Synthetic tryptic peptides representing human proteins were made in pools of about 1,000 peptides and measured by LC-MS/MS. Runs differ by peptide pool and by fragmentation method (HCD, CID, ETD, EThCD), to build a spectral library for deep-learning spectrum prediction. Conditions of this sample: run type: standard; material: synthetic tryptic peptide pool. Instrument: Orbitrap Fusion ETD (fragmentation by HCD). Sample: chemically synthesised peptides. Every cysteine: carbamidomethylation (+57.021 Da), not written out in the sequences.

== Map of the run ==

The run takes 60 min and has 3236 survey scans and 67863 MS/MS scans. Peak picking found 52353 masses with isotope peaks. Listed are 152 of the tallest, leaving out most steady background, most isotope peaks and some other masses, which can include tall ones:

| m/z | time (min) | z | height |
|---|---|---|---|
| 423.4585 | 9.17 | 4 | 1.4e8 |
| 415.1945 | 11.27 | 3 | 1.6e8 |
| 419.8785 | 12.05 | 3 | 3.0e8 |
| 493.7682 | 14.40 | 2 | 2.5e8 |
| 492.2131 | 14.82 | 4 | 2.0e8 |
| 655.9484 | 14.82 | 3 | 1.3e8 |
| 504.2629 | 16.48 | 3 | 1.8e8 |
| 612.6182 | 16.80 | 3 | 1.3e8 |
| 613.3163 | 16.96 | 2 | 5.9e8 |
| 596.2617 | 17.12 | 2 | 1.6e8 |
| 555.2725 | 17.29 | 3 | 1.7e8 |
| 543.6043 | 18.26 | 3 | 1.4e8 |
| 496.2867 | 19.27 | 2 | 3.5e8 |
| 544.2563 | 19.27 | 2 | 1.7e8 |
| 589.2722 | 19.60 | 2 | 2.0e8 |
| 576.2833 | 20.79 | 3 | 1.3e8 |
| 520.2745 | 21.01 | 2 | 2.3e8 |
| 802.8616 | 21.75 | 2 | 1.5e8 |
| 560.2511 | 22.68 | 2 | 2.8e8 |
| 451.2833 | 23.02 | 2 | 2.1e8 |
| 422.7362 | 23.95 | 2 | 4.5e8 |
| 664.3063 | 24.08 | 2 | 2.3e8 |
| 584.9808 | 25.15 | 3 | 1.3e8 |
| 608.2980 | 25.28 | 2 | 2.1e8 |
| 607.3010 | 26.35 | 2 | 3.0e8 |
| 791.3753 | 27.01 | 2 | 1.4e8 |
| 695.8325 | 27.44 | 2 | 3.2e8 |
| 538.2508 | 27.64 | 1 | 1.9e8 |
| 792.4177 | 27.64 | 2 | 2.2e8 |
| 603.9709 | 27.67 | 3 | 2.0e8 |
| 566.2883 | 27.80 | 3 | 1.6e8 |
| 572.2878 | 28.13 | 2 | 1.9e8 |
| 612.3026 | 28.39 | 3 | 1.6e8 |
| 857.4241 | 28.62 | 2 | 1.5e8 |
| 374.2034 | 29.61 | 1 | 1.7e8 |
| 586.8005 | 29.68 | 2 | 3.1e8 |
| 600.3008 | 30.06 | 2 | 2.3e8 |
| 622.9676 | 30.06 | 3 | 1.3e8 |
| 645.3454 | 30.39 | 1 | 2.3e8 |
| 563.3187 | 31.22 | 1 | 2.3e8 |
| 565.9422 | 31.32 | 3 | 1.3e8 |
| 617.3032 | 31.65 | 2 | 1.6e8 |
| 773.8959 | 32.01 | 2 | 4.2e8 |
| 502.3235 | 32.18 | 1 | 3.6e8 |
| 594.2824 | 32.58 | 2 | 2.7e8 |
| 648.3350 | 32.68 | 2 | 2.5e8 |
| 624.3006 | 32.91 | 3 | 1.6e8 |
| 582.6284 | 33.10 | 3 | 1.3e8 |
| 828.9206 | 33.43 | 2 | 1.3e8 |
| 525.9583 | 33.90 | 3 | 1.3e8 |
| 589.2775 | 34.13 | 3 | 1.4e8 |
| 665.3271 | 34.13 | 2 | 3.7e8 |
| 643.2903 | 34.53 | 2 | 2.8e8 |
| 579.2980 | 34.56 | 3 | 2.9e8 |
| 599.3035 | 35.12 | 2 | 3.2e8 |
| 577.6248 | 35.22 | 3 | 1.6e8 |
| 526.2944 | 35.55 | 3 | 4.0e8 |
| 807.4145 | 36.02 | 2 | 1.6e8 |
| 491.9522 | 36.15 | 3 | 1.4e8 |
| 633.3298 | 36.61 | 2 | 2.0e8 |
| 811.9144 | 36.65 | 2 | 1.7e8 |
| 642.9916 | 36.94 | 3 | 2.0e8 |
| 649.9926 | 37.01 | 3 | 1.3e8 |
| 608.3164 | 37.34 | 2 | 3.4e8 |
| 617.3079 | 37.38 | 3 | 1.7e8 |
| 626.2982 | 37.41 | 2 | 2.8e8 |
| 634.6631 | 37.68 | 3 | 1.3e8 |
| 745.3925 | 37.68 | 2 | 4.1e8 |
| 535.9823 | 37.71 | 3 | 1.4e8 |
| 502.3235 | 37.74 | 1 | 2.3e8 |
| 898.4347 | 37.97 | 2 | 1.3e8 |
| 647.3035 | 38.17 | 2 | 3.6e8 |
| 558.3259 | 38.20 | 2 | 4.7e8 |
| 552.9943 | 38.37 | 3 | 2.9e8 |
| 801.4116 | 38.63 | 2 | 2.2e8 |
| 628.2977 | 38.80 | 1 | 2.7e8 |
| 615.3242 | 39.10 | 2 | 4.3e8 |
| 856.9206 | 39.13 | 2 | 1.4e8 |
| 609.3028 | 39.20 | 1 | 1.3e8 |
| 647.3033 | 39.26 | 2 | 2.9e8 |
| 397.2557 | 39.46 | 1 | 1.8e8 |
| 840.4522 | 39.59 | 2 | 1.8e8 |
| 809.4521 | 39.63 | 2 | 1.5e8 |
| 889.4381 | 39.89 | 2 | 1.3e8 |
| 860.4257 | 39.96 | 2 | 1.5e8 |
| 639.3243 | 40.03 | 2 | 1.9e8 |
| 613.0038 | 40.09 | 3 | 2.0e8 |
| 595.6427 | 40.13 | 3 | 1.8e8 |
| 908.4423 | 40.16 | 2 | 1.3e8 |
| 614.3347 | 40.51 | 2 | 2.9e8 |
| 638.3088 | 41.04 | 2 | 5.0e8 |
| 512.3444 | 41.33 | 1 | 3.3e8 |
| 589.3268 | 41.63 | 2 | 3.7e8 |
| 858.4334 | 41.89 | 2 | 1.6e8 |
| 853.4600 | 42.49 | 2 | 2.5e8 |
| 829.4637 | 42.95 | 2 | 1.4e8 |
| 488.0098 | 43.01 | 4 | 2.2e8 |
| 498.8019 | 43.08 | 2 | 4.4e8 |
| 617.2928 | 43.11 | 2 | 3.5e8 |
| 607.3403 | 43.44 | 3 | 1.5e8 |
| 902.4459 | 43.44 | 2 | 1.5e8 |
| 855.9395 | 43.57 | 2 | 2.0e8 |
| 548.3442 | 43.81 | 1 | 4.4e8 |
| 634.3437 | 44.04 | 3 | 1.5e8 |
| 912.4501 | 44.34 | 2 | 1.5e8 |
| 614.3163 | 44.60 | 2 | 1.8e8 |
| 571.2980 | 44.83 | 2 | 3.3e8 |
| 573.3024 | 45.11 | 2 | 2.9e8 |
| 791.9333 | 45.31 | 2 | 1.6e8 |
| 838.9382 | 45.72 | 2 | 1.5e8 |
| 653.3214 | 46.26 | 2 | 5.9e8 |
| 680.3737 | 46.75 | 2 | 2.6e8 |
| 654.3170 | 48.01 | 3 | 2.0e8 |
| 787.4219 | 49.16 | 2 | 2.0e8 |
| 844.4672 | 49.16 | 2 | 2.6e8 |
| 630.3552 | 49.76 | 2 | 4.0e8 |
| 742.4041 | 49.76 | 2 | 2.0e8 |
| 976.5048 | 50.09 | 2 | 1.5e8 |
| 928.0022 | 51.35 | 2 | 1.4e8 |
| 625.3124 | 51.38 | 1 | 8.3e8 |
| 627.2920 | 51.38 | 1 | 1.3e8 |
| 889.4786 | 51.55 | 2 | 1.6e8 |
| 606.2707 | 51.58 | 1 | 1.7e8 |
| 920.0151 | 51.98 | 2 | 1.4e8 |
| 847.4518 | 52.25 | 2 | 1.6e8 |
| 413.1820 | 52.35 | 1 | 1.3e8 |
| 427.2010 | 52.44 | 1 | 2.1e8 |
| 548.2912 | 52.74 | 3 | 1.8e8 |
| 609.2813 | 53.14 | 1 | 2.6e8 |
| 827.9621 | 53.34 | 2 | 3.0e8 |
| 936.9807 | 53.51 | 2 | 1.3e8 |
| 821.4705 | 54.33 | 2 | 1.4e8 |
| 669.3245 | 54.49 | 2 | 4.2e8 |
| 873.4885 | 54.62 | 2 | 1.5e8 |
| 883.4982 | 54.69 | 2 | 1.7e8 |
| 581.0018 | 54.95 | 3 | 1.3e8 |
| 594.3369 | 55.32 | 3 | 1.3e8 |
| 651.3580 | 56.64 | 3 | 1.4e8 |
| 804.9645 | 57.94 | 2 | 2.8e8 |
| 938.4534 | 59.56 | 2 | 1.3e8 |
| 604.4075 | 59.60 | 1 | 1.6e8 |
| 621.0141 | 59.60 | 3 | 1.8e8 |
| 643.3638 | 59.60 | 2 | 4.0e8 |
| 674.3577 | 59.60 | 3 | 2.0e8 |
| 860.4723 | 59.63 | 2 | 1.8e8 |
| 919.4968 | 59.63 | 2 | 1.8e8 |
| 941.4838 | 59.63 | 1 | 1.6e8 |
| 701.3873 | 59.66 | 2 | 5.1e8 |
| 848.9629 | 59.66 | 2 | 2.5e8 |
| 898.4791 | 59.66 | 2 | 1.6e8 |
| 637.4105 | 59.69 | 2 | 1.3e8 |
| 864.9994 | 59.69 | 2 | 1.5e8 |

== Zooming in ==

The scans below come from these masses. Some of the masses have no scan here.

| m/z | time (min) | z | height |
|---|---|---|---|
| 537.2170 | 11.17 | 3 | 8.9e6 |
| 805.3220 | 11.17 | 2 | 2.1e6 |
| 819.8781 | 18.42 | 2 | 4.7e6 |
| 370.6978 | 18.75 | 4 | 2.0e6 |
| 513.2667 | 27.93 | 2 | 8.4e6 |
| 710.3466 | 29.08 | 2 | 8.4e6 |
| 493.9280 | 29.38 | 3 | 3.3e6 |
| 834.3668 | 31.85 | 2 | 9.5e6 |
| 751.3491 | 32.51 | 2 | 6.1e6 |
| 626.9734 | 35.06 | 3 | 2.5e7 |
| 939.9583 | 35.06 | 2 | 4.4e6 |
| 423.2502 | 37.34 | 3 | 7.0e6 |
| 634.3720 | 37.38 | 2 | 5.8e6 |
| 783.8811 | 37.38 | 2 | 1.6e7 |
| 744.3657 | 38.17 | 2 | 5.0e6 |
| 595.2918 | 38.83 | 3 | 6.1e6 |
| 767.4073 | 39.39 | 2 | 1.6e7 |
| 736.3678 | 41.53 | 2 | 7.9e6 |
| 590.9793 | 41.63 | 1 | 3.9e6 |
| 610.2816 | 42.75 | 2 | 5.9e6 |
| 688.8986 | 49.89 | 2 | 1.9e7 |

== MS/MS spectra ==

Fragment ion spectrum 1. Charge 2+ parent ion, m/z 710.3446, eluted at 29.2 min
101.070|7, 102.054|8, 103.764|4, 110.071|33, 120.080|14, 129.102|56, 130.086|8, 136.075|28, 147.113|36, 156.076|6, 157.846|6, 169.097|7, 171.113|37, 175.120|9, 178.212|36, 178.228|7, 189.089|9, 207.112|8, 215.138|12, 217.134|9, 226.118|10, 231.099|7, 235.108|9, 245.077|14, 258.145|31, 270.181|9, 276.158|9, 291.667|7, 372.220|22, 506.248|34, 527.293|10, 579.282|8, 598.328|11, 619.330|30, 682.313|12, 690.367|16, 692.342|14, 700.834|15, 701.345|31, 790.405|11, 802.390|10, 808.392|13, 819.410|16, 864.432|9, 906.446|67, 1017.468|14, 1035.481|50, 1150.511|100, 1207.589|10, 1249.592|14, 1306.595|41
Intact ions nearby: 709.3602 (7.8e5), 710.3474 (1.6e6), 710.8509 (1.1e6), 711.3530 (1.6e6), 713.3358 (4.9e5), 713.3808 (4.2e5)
Putative IDs:
1) LGVDESEALTEEK	99%
Peak assignments:
1150.51 → y10
906.45 → y8
129.10 → y1-H2O
1035.48 → y9
1306.60 → y12
171.11 → b2
147.11 → y1
506.25 → y4
258.15 → y2-H2O
701.35 → p-H2O 2+
619.33 → y5
690.37 → y6
819.41 → y7
245.08 → internal DE
1249.59 → y11
1017.47 → y9-H2O
215.14 → internal LT
802.39 → y7-NH3
270.18 → b3
276.16 → y2
102.05 → immonium E
130.09 → y1-NH3
231.10 → internal TE

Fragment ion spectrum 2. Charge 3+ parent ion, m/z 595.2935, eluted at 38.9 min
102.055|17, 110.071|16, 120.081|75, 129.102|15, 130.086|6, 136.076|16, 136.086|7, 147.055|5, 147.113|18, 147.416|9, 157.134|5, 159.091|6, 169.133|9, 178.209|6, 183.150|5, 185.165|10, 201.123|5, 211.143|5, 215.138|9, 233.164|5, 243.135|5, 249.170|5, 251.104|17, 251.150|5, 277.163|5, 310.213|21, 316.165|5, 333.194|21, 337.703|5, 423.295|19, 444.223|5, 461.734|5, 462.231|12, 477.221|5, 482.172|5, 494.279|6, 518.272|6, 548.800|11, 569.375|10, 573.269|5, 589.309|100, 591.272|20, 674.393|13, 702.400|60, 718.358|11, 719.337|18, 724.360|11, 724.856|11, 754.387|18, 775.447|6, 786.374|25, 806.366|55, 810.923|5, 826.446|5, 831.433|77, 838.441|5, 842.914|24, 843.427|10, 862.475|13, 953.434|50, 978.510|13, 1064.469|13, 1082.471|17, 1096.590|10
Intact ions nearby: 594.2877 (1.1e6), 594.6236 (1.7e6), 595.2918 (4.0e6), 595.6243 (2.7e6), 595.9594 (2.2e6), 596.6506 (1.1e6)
Putative IDs:
1) FRDVAIEFSQEEWK	99%
Peak assignments:
589.31 → b5
831.43 → b7
120.08 → immonium F
702.40 → b6
806.37 → y6
953.43 → y7
333.19 → y2
591.27 → y4
147.11 → y1
719.34 → y5
1082.47 → y8
102.06 → immonium E
129.10 → y1-H2O
674.39 → a6
978.51 → b8
1064.47 → y8-H2O
462.23 → y3
215.14 → internal IE-CO
159.09 → immonium W
518.27 → b4
130.09 → y1-NH3
243.14 → internal IE
573.27 → y4-H2O
316.17 → y2-NH3
444.22 → y3-H2O
477.22 → y7 2+

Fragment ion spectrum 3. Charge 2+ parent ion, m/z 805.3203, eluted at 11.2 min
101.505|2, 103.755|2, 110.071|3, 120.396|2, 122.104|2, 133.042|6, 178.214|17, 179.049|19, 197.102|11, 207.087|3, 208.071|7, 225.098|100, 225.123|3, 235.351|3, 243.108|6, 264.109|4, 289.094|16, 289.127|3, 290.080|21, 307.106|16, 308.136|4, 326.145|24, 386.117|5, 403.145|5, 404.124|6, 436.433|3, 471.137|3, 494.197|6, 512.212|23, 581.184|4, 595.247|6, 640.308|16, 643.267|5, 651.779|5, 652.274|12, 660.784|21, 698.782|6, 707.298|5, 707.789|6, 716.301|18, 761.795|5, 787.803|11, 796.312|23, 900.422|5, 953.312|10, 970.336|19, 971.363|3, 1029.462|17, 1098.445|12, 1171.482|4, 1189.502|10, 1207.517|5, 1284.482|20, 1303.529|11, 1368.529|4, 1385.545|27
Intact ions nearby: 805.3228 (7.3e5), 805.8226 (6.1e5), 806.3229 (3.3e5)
Putative IDs:
1) SHTGEKPYECNQC	99%
Peak assignments:
225.10 → b2
1385.55 → y11
326.15 → b3
796.31 → p-H2O 2+
512.21 → b5
290.08 → y2-NH3
1284.48 → y10
970.34 → y7
179.05 → y1
716.30 → b12 2+
1029.46 → b9
289.09 → y2-H2O
640.31 → b6
307.11 → y2
652.27 → b11 2+
1098.45 → y8
1303.53 → b11
197.10 → a2
1189.50 → b10
953.31 → y7-NH3
707.79 → b12-NH3 2+
494.20 → b5-H2O
133.04 → immonium C(cam)
243.11 → internal NQ
404.12 → y3-NH3
595.25 → b10 2+
643.27 → b11-H2O 2+
900.42 → b8
707.30 → b12-H2O 2+
761.80 → y12 2+
403.15 → y3-H2O
581.18 → y4
1171.48 → b10-H2O
308.14 → b3-H2O
1368.53 → y11-NH3
110.07 → immonium H
207.09 → b2-H2O

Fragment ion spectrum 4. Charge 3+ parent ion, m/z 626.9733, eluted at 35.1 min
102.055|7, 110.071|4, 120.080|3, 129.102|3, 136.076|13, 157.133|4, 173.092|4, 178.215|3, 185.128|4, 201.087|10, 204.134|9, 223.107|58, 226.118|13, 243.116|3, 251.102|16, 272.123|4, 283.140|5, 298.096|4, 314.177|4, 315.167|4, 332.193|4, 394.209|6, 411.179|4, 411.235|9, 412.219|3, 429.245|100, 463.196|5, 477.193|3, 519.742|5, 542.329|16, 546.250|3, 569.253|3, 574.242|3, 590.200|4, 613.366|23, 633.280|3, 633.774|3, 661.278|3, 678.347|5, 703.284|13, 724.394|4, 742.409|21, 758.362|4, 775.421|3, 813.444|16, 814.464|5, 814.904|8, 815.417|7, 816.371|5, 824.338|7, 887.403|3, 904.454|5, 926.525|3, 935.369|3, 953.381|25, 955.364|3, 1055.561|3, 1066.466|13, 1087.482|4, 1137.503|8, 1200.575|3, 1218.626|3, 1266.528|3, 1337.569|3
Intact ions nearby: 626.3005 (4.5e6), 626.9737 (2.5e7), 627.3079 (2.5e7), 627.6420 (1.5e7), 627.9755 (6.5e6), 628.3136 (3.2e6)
Putative IDs:
1) SYLCHYELAEALPQGK	99%
Peak assignments:
429.25 → y4
223.11 → a2
953.38 → b7
613.37 → y6
742.41 → y7
542.33 → y5
251.10 → b2
813.44 → y8
136.08 → immonium Y
226.12 → internal PQ
1066.47 → b8
201.09 → internal AE
204.13 → y2
411.24 → y4-H2O
814.90 → y14 2+
1137.50 → b9
102.06 → immonium E
824.34 → b6
815.42 → y14 2+ iso1
678.35 → y12 2+
283.14 → internal PQG
110.07 → immonium H
590.20 → internal CHYE
157.13 → internal LA-CO
411.18 → internal LCH
272.12 → internal AEA
173.09 → internal AE-CO
332.19 → y3
298.10 → internal CH
185.13 → internal LA
314.18 → y3-H2O
758.36 → y13 2+
315.17 → y3-NH3
724.39 → y7-H2O
412.22 → y4-NH3
574.24 → internal YLCH
1266.53 → b10
129.10 → y1-H2O
1218.63 → y11
1337.57 → b11
935.37 → b7-H2O
661.28 → b5
926.53 → y9
569.25 → b9 2+
477.19 → b7 2+
633.77 → b10 2+
1055.56 → y10
633.28 → a5

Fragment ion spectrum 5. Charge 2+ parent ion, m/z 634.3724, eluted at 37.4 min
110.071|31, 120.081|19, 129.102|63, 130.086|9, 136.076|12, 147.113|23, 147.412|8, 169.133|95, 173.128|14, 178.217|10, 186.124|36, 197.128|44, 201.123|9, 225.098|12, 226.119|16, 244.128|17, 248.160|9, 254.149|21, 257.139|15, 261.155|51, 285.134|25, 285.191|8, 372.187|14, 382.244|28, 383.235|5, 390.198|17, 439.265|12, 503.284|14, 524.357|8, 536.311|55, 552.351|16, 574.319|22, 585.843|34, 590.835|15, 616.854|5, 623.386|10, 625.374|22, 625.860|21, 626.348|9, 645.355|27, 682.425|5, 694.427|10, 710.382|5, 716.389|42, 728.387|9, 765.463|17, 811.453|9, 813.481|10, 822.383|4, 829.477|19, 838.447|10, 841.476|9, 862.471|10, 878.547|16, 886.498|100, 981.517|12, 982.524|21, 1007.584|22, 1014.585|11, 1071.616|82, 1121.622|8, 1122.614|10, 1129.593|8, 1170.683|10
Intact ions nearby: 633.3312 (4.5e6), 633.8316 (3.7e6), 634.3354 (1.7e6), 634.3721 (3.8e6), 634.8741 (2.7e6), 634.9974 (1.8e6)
Putative IDs:
1) PVGKGLAAALENK	99%
Peak assignments:
886.50 → y9
169.13 → a2
1071.62 → y11
129.10 → y1-H2O
536.31 → y11 2+
261.16 → y2
197.13 → b2
716.39 → y7
186.12 → internal GK
585.84 → y12 2+
382.24 → b4
645.36 → y6
147.11 → y1
574.32 → y5
1007.58 → b11
625.86 → p-NH3 2+
254.15 → b3
829.48 → y8
390.20 → y3
244.13 → y2-NH3
765.46 → b9
878.55 → b10
552.35 → b6
372.19 → y3-H2O
503.28 → y4
439.27 → b5
1014.59 → y10
694.43 → b8
623.39 → b7
1122.61 → b12 iso1
1170.68 → y12
130.09 → y1-NH3
1121.62 → b12
285.19 → internal VGK
524.36 → a6
383.24 → b9 2+

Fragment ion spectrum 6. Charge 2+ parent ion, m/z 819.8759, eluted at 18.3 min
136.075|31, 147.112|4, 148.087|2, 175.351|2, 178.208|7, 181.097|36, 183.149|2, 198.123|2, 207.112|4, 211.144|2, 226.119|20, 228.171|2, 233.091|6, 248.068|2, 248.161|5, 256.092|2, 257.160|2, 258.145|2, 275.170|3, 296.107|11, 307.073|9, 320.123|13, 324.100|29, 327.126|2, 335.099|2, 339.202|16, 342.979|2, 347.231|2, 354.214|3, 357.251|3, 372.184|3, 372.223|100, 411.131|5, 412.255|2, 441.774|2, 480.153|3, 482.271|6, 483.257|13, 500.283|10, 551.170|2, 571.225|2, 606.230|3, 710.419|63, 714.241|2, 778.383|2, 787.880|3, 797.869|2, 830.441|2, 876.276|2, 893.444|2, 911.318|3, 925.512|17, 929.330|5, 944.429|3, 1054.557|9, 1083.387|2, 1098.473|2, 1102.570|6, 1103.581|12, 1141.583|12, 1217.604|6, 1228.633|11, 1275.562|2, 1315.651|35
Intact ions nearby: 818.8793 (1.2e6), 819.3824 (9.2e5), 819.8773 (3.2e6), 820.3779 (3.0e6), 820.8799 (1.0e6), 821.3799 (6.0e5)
Putative IDs:
1) YCSSSESQPLQPQK	99%
Peak assignments:
372.22 → y3
710.42 → y6
1315.65 → y12
136.08 → immonium Y
324.10 → b2
226.12 → internal QP
925.51 → y8
339.20 → internal QPL
483.26 → y4-NH3
1141.58 → y10
1228.63 → y11
296.11 → a2
500.28 → y4
1054.56 → y9
482.27 → y4-H2O
411.13 → b3
929.33 → b8
147.11 → y1
275.17 → y2
354.21 → y3-H2O
911.32 → b8-H2O
480.15 → b4-H2O
211.14 → internal PL
714.24 → b6
335.10 → internal CSS
258.15 → y2-NH3
248.07 → internal CS
257.16 → y2-H2O
183.15 → internal PL-CO
198.12 → internal QP-CO

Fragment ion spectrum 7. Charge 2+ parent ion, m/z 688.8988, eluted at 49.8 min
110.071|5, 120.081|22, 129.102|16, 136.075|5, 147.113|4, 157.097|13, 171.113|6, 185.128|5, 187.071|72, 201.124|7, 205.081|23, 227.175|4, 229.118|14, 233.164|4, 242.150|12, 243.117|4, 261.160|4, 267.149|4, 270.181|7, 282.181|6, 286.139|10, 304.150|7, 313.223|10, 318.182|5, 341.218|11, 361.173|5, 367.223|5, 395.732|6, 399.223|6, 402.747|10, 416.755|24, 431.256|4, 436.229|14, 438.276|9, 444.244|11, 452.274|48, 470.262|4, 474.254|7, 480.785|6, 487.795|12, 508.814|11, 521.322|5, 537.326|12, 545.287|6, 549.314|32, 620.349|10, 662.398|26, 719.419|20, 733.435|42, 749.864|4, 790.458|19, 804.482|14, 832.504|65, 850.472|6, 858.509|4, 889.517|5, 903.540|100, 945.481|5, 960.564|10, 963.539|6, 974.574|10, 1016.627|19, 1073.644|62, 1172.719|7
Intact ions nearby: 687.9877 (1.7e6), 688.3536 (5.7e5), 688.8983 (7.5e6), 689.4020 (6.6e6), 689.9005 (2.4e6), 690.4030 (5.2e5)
Putative IDs:
1) IAHNIIAVALGVEG	99%
Peak assignments:
903.54 → b9
187.07 → y2-H2O
832.50 → b8
1073.64 → b11
452.27 → b9 2+
733.44 → b7
549.31 → b5
662.40 → b6
416.76 → b8 2+
205.08 → y2
1016.63 → b10
129.10 → internal GV-CO
229.12 → internal VE
436.23 → b4
157.10 → internal GV
537.33 → b11 2+
242.15 → internal AVA
508.81 → b10 2+
341.22 → internal NII
286.14 → y3-H2O
474.25 → y5
201.12 → internal VE-CO
1172.72 → b12
304.15 → y3
270.18 → internal LGV
399.22 → internal LGVE
171.11 → internal AV
545.29 → y6
521.32 → a5
361.17 → y4
185.13 → b2
367.22 → b7 2+
110.07 → immonium H
227.18 → internal II

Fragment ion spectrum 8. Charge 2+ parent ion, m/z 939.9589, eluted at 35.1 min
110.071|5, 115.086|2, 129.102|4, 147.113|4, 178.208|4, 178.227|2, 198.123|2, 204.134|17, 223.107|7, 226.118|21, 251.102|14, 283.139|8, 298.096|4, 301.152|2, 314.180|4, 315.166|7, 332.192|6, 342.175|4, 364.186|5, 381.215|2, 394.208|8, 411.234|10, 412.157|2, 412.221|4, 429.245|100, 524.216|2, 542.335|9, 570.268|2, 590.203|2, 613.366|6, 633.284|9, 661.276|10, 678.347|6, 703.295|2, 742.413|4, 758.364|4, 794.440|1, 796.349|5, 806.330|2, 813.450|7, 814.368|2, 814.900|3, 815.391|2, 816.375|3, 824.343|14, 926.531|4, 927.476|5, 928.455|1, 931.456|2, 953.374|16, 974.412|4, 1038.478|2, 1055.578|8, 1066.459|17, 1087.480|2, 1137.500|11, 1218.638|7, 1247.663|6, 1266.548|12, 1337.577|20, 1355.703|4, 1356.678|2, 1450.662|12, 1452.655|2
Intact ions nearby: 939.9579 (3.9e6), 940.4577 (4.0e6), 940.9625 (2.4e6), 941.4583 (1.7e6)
The same neutral mass as scan 4, at another charge and at about the same time. Shared peaks include scan 4's y7, y8, y9, y10, y11, y12 2+, y13 2+ and y14 2+.
Putative IDs:
1) SYLCHYELAEALPQGK	99%
Peak assignments:
429.25 → y4
226.12 → internal PQ
1337.58 → b11
1066.46 → b8
204.13 → y2
953.37 → b7
251.10 → b2
824.34 → b6
1266.55 → b10
1450.66 → b12
1137.50 → b9
661.28 → b5
411.23 → y4-H2O
542.34 → y5
633.28 → a5
1055.58 → y10
283.14 → internal PQG
223.11 → a2
1218.64 → y11
315.17 → y3-NH3
813.45 → y8
332.19 → y3
678.35 → y12 2+
613.37 → y6
110.07 → immonium H
364.19 → b3
796.35 → a6
314.18 → y3-H2O
742.41 → y7
298.10 → internal CH
129.10 → y1-H2O
1355.70 → y12
758.36 → y13 2+
926.53 → y9
412.22 → y4-NH3
147.11 → y1
814.90 → y14 2+
1038.48 → a8
198.12 → internal PQ-CO
524.22 → b4
931.46 → p-NH3 2+
590.20 → internal CHYE
806.33 → b6-H2O
815.39 → y14 2+ iso1

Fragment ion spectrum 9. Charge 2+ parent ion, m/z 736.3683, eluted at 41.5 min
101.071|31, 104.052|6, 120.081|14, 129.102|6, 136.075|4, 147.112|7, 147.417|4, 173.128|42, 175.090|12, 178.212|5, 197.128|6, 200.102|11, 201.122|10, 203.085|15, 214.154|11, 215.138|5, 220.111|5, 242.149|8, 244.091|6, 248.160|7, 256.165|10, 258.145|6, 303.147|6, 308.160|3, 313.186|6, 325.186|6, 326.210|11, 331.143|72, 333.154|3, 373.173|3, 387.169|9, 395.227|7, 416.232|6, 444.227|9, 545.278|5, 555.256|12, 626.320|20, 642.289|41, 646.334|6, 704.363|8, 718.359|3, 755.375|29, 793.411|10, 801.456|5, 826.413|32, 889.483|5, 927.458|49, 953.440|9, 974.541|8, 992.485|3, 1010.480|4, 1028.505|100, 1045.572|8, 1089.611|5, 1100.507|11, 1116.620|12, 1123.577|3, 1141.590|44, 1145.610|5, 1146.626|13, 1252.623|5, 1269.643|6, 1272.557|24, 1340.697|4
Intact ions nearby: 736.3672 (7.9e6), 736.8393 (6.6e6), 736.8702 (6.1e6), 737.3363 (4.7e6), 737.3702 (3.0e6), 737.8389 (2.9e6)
Putative IDs:
1) MAQITTAISCFTK	99%
Peak assignments:
1028.51 → y9
331.14 → b3
927.46 → y8
1141.59 → y10
173.13 → internal IS-CO
642.29 → y5
826.41 → y7
101.07 → immonium Q
755.38 → y6
626.32 → y11-H2O 2+
203.09 → b2
120.08 → immonium F
555.26 → y4
175.09 → a2
200.10 → internal AQ
214.15 → internal QI-CO
201.12 → internal IS
444.23 → b4
242.15 → internal QI
147.11 → y1
248.16 → y2
395.23 → y3
1269.64 → y11
129.10 → y1-H2O
416.23 → a4
104.05 → immonium M
197.13 → internal IT-H2O
313.19 → internal AQI
303.15 → a3
215.14 → internal IT
545.28 → b5
1252.62 → y11-NH3
1340.70 → y12
1123.58 → y10-H2O

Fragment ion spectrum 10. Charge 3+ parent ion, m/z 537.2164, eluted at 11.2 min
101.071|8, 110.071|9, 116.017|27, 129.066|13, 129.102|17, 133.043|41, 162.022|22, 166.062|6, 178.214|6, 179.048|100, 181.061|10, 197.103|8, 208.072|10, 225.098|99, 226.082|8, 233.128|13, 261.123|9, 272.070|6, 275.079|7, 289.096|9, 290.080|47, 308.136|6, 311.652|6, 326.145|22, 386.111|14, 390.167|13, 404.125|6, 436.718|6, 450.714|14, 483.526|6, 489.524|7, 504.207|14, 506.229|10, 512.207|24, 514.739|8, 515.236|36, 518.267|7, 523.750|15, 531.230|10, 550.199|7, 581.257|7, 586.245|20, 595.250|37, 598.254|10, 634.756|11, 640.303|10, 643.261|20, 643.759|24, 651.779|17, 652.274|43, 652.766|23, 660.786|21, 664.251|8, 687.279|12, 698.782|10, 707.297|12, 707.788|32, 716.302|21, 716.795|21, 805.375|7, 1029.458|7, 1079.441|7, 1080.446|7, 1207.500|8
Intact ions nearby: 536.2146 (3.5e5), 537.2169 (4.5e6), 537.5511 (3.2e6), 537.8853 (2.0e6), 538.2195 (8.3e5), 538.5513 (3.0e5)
The same neutral mass as scan 3, in a different charge state and at about the same time. Shared peaks include that scan's b3, b5, b6, b9, b10 2+, b11 2+, b12 2+ and y1.
Putative IDs:
1) SHTGEKPYECNQC	99%
Peak assignments:
179.05 → y1
225.10 → b2
290.08 → y2-NH3
652.27 → b11 2+
133.04 → immonium C(cam)
595.25 → b10 2+
515.24 → b9 2+
707.79 → b12-NH3 2+
643.76 → b11-NH3 2+
512.21 → b5
652.77 → b11 2+ iso1
326.15 → b3
716.80 → b12 2+ iso1
716.30 → b12 2+
586.25 → b10-H2O 2+
643.26 → b11-H2O 2+
450.71 → b8 2+
233.13 → internal PY-CO
390.17 → internal PYE
707.30 → b12-H2O 2+
506.23 → b9-H2O 2+
640.30 → b6
289.10 → y2-H2O
261.12 → internal PY
110.07 → immonium H
101.07 → immonium Q
197.10 → a2
1029.46 → b9
518.27 → internal EKPY
275.08 → internal CN
550.20 → internal PYEC
308.14 → b3-H2O
404.13 → y3-NH3
311.65 → b6-H2O 2+

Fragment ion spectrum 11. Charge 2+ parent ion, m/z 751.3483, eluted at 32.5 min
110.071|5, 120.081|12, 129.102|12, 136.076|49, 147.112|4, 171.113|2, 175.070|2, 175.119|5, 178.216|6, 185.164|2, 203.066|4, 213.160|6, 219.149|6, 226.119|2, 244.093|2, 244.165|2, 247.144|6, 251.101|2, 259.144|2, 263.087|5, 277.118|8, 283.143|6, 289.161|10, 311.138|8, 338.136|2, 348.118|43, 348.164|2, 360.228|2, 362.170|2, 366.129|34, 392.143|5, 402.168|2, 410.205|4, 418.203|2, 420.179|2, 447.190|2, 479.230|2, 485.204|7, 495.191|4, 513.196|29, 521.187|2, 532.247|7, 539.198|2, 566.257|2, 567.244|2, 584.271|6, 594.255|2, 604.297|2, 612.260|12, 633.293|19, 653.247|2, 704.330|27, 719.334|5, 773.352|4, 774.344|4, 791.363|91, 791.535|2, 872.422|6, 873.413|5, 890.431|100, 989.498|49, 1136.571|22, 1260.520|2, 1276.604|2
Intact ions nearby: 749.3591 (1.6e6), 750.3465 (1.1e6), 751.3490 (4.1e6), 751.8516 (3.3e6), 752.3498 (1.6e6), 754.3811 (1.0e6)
Putative IDs:
1) DSYFVVSATNENR	99%
Peak assignments:
890.43 → y8
791.36 → y7
136.08 → immonium Y
989.50 → y9
348.12 → b3-H2O
366.13 → b3
513.20 → b4
704.33 → y6
1136.57 → y10
633.29 → y5
612.26 → b5
120.08 → immonium F
289.16 → y2
311.14 → internal YF
532.25 → y4
485.20 → a4
219.15 → internal FV-CO
283.14 → internal YF-CO
584.27 → a5
872.42 → y8-H2O
247.14 → internal FV
175.12 → y1
873.41 → y8-NH3
410.21 → internal YFV
203.07 → b2
773.35 → y7-H2O
495.19 → b4-H2O
418.20 → y3
594.26 → b5-H2O
338.14 → a3
244.09 → internal NE
251.10 → internal SY
175.07 → a2

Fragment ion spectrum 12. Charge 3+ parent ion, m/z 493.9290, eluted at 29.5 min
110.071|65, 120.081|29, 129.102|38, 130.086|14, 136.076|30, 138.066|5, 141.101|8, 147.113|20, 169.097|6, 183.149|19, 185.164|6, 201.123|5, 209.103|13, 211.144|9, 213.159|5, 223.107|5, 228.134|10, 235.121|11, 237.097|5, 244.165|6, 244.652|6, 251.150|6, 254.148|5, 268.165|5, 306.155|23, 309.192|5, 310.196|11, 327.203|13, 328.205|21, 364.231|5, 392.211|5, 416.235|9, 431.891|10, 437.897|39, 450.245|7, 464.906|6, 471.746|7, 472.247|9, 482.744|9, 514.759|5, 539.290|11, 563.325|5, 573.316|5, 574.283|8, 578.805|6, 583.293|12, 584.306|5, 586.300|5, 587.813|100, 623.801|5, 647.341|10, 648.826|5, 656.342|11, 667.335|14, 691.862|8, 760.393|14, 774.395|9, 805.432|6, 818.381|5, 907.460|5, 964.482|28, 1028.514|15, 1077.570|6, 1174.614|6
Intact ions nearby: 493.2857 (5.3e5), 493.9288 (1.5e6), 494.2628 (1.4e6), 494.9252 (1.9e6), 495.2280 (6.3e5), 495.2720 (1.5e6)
Putative IDs:
1) PAHPLGFGSRTPDK	99%
Peak assignments:
587.81 → y11 2+
110.07 → immonium H
437.90 → y12 3+
129.10 → y1-H2O
120.08 → immonium F
964.48 → y9
306.16 → b3
147.11 → y1
183.15 → internal PL-CO
760.39 → y7
130.09 → y1-NH3
667.34 → b13 2+
209.10 → internal AH
656.34 → y12 2+
539.29 → y10 2+
235.12 → internal HP
647.34 → y12-H2O 2+
211.14 → internal PL
482.74 → y9 2+
141.10 → a2
691.86 → y13 2+
169.10 → b2
1077.57 → y10
578.81 → y11-H2O 2+
1174.61 → y11
392.21 → y11 3+
907.46 → y8
573.32 → b6
268.17 → internal PLG

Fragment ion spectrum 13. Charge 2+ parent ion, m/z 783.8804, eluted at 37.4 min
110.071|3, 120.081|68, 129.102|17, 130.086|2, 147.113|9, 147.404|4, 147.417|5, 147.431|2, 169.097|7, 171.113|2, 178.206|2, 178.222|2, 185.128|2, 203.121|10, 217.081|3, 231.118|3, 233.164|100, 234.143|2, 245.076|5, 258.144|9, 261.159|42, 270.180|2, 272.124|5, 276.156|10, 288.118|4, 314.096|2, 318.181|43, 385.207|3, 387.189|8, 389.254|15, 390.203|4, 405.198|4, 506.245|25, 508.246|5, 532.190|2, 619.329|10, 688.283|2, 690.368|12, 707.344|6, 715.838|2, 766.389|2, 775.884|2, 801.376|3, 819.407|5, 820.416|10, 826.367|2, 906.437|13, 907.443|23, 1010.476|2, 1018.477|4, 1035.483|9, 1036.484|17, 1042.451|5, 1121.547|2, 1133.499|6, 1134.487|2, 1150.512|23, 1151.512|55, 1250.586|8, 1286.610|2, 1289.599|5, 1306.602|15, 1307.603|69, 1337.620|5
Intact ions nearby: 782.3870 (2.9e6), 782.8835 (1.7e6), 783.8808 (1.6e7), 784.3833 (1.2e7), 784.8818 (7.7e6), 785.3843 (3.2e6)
Relative to scan 1, this peptide measures about 147.07 Da heavier. The peaks in common include scan 1's y4, y5, y6, y7, y8, y9, y10 and y12. Shifted by that mass: that scan's b2 to 318.18 (b3 here).
Putative IDs:
1) FLGVDESEALTEEK	99%
Peak assignments:
233.16 → a2
120.08 → immonium F
318.18 → b3
261.16 → b2
506.25 → y4
1150.51 → y10
129.10 → y1-H2O
1306.60 → y12
906.44 → y8
690.37 → y6
276.16 → y2
619.33 → y5
1035.48 → y9
258.14 → y2-H2O
147.11 → y1
387.19 → y3-H2O
245.08 → internal DE
819.41 → y7
272.12 → internal GVD
405.20 → y3
288.12 → internal SEA
217.08 → internal ES
385.21 → internal LGVD
171.11 → internal LG
270.18 → internal LGV
185.13 → internal AL
130.09 → y1-NH3

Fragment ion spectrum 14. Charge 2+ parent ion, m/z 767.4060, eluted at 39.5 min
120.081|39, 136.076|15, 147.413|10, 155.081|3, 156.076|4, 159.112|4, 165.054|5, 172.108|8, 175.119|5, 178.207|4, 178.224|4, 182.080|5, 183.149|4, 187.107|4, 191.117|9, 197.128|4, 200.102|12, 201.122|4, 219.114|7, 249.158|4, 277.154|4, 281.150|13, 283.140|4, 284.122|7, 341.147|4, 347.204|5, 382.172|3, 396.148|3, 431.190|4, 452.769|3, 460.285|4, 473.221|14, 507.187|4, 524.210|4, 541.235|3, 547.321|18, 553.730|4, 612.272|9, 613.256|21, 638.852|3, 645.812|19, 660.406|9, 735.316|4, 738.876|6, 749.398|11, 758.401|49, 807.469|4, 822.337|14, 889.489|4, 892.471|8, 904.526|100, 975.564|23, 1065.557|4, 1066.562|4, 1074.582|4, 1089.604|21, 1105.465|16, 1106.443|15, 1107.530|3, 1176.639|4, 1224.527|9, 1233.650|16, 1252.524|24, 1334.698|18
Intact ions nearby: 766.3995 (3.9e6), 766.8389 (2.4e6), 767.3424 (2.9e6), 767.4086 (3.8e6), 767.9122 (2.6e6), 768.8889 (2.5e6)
Putative IDs:
1) QATGSNAPFLSLTAR	99%
Peak assignments:
904.53 → y8
758.40 → p-H2O 2+
120.08 → immonium F
975.56 → y9
1089.60 → y10
613.26 → b7-NH3
1334.70 → y13
547.32 → y5
1233.65 → y12
200.10 → b2
612.27 → b7-H2O
660.41 → y6
172.11 → a2
284.12 → b3-NH3
175.12 → y1
347.20 → y3
1176.64 → y11
283.14 → b3-H2O
201.12 → internal LS
341.15 → b4-NH3
807.47 → y7
460.29 → y4
541.24 → b6-H2O
452.77 → y8 2+

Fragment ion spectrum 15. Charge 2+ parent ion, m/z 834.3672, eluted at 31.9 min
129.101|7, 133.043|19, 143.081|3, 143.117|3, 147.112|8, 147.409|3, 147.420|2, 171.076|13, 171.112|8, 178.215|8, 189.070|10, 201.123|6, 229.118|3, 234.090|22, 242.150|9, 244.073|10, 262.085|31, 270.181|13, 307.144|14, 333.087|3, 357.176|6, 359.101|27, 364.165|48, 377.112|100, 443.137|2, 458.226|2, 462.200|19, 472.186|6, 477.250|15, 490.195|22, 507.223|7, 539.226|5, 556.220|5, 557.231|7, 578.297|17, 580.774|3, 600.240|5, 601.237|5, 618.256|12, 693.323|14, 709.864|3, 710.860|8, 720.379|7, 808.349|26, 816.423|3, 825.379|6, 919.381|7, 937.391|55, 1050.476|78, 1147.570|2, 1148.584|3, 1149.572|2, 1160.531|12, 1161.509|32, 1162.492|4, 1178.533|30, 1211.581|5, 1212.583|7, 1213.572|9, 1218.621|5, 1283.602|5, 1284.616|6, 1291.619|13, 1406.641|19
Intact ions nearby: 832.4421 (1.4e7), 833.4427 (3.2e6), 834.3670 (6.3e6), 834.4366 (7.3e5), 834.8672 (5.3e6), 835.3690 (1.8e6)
Putative IDs:
1) CTDLQLEDDTIGCK	99%
Peak assignments:
377.11 → b3
1050.48 → y9
937.39 → y8
364.17 → y3
1161.51 → y10-NH3
262.09 → b2
1178.53 → y10
359.10 → b3-H2O
808.35 → y7
234.09 → a2
490.20 → b4
1406.64 → y12
462.20 → a4
133.04 → a1
578.30 → y5
477.25 → y4
307.14 → y2
693.32 → y6
1291.62 → y11
618.26 → b5
1160.53 → y10-H2O
244.07 → b2-H2O
242.15 → internal LQ
147.11 → y1
171.11 → internal IG
129.10 → y1-H2O
919.38 → y8-H2O
357.18 → internal DLQ
472.19 → b4-H2O
201.12 → internal DL-CO
600.24 → b5-H2O
143.12 → internal IG-CO
229.12 → internal DL
458.23 → internal TDLQ

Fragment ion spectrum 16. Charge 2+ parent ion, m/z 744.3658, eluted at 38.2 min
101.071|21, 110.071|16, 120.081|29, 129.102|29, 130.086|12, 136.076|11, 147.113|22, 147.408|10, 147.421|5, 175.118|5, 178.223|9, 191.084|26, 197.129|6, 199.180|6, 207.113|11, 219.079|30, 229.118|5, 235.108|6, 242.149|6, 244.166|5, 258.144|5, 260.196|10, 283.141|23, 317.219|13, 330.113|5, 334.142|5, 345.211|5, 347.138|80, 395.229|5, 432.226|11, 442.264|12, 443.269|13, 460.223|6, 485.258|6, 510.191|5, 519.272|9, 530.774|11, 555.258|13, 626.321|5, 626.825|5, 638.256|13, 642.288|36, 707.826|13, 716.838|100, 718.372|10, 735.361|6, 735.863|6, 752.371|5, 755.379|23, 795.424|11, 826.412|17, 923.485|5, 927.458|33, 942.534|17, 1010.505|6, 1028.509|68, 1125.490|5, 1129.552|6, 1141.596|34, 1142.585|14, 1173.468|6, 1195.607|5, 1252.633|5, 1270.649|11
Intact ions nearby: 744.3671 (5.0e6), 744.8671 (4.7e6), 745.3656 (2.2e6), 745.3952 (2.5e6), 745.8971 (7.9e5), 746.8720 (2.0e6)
Relative to scan 9, the neutral mass is about 16.00 Da heavier. The peaks in common include scan 9's y3, y4, y5, y6, y7, y8, y9 and y10. Moved by the same mass: scan 9's b2 to 219.08, b3 to 347.14, b4 to 460.22.
Putative IDs:
1) M[Oxidation]AQITTAISCFTK	99%
Peak assignments:
347.14 → b3
1028.51 → y9
642.29 → y5
1141.60 → y10
927.46 → y8
219.08 → b2
129.10 → y1-H2O
120.08 → immonium F
191.08 → a2
755.38 → y6
283.14 → b3-CH4SO
147.11 → y1
101.07 → immonium Q
826.41 → y7
1142.59 → y10 iso1
555.26 → y4
130.09 → y1-NH3
432.23 → a4
460.22 → b4
242.15 → internal QI
735.86 → p-H2O 2+ iso1
735.36 → p-H2O 2+
1010.51 → y9-H2O
626.83 → y11-H2O 2+ iso1
1252.63 → y11-NH3
395.23 → y3
626.32 → y11-H2O 2+
330.11 → b3-NH3

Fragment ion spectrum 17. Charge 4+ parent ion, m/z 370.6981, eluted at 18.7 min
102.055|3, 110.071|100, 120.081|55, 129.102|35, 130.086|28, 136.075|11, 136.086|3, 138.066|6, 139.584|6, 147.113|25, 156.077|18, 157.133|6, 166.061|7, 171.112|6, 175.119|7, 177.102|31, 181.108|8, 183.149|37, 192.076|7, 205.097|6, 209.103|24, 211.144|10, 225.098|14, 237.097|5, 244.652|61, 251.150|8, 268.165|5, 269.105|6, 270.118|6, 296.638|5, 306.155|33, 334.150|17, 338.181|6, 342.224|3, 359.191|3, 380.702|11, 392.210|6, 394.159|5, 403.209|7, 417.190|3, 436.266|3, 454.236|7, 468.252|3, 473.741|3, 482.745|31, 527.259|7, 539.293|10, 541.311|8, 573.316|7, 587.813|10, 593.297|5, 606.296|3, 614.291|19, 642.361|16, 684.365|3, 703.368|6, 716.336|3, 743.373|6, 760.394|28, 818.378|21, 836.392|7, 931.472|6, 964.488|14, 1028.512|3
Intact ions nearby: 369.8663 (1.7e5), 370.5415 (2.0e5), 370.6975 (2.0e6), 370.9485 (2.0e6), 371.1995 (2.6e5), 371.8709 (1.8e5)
The same neutral mass as scan 12, in a different charge state, but 11 min earlier. Recurring here: scan 12's b6, y1, y7, y9, y9 2+, y10 2+, y11 2+ and y11 3+.
Putative IDs:
1) PAHPLGFGSRTPDK	99%
Peak assignments:
110.07 → immonium H
120.08 → immonium F
183.15 → internal PL-CO
129.10 → y1-H2O
306.16 → b3
177.10 → internal GF-CO
482.75 → y9 2+
760.39 → y7
130.09 → y1-NH3
147.11 → y1
209.10 → internal AH
964.49 → y9
380.70 → y7 2+
587.81 → y11 2+
211.14 → internal PL
539.29 → y10 2+
181.11 → internal AH-CO
454.24 → y8 2+
403.21 → b4
573.32 → b6
392.21 → y11 3+
743.37 → y7-NH3
171.11 → internal LG
703.37 → y6
205.10 → internal GF
268.17 → internal PLG
359.19 → y3
473.74 → y9-H2O 2+

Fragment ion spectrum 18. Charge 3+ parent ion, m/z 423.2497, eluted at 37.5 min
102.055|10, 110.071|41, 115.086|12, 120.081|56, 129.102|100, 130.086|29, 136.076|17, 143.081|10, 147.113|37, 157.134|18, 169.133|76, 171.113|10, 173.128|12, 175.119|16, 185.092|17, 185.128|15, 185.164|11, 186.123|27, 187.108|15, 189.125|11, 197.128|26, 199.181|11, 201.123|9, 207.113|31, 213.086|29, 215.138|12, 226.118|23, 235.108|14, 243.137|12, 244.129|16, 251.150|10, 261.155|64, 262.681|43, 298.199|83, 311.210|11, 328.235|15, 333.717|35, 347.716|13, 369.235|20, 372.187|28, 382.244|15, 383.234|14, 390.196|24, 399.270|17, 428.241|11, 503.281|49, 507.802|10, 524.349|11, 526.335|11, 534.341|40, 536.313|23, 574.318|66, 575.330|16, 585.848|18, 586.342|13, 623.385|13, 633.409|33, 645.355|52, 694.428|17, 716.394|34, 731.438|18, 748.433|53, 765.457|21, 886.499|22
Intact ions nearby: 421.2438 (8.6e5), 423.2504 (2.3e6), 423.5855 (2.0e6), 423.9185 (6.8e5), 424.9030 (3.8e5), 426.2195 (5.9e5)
The same neutral mass as scan 5, in a different charge state and at about the same time. Shared peaks include scan 5's y3, y4, y5, y6, y7, y9, y11 2+ and y12 2+.
Putative IDs:
1) PVGKGLAAALENK	99%
Peak assignments:
129.10 → y1-H2O
169.13 → a2
574.32 → y5
261.16 → y2
748.43 → b9-NH3
645.36 → y6
503.28 → y4
534.34 → b6-H2O
147.11 → y1
716.39 → y7
130.09 → y1-NH3
372.19 → y3-H2O
186.12 → internal GK
197.13 → b2
390.20 → y3
536.31 → y11 2+
886.50 → y9
765.46 → b9
585.85 → y12 2+
157.13 → internal LA-CO
694.43 → b8
575.33 → y5 iso1
244.13 → y2-NH3
185.13 → internal LA
382.24 → b4
383.23 → b9 2+
347.72 → b8 2+
623.39 → b7
586.34 → y12 2+ iso1
115.09 → internal AA-CO
243.14 → y4-H2O 2+
507.80 → y10 2+
143.08 → internal AA
102.06 → immonium E
171.11 → internal GL

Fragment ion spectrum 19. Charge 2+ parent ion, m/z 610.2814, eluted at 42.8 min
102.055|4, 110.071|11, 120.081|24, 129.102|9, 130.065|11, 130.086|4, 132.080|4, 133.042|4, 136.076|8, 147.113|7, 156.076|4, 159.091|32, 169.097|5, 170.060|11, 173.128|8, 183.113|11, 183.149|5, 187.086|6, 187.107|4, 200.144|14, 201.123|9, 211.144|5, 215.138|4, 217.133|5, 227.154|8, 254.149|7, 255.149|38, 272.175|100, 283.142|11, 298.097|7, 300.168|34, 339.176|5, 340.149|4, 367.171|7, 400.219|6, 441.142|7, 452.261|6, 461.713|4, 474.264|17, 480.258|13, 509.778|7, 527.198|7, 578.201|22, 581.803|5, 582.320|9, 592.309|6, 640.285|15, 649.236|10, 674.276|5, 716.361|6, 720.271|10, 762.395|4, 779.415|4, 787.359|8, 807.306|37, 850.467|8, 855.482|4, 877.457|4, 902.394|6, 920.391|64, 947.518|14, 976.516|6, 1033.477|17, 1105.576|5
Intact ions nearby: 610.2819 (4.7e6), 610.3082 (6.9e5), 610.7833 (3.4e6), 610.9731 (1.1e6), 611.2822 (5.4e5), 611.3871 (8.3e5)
Putative IDs:
1) WLLSAAHCFD	99%
Peak assignments:
272.18 → a2
920.39 → y8
807.31 → y7
300.17 → b2
159.09 → immonium W
120.08 → immonium F
578.20 → y4
1033.48 → y9
110.07 → immonium H
183.11 → internal LS-H2O
720.27 → y6
649.24 → y5
201.12 → internal LS
173.13 → internal LS-CO
367.17 → internal SAAH
441.14 → y3
298.10 → internal HC
133.04 → immonium C(cam)
779.42 → b7

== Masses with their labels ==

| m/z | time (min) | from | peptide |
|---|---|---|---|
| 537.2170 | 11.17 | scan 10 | SHTGEKPYECNQC |
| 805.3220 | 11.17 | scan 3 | SHTGEKPYECNQC |
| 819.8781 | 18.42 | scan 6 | YCSSSESQPLQPQK |
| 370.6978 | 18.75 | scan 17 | PAHPLGFGSRTPDK |
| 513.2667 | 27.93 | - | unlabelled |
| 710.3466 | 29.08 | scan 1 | LGVDESEALTEEK |
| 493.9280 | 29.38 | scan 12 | PAHPLGFGSRTPDK |
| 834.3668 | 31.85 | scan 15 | CTDLQLEDDTIGCK |
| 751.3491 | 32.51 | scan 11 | DSYFVVSATNENR |
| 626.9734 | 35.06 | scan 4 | SYLCHYELAEALPQGK |
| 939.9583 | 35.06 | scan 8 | SYLCHYELAEALPQGK |
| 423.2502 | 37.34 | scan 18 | PVGKGLAAALENK |
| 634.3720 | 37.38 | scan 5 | PVGKGLAAALENK |
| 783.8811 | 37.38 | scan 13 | FLGVDESEALTEEK |
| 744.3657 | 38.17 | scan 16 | M[Oxidation]AQITTAISCFTK |
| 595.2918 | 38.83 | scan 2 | FRDVAIEFSQEEWK |
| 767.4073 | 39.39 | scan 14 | QATGSNAPFLSLTAR |
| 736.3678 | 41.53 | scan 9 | MAQITTAISCFTK |
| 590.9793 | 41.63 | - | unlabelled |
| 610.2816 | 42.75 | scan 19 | WLLSAAHCFD |
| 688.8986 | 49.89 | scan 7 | IAHNIIAVALGVEG |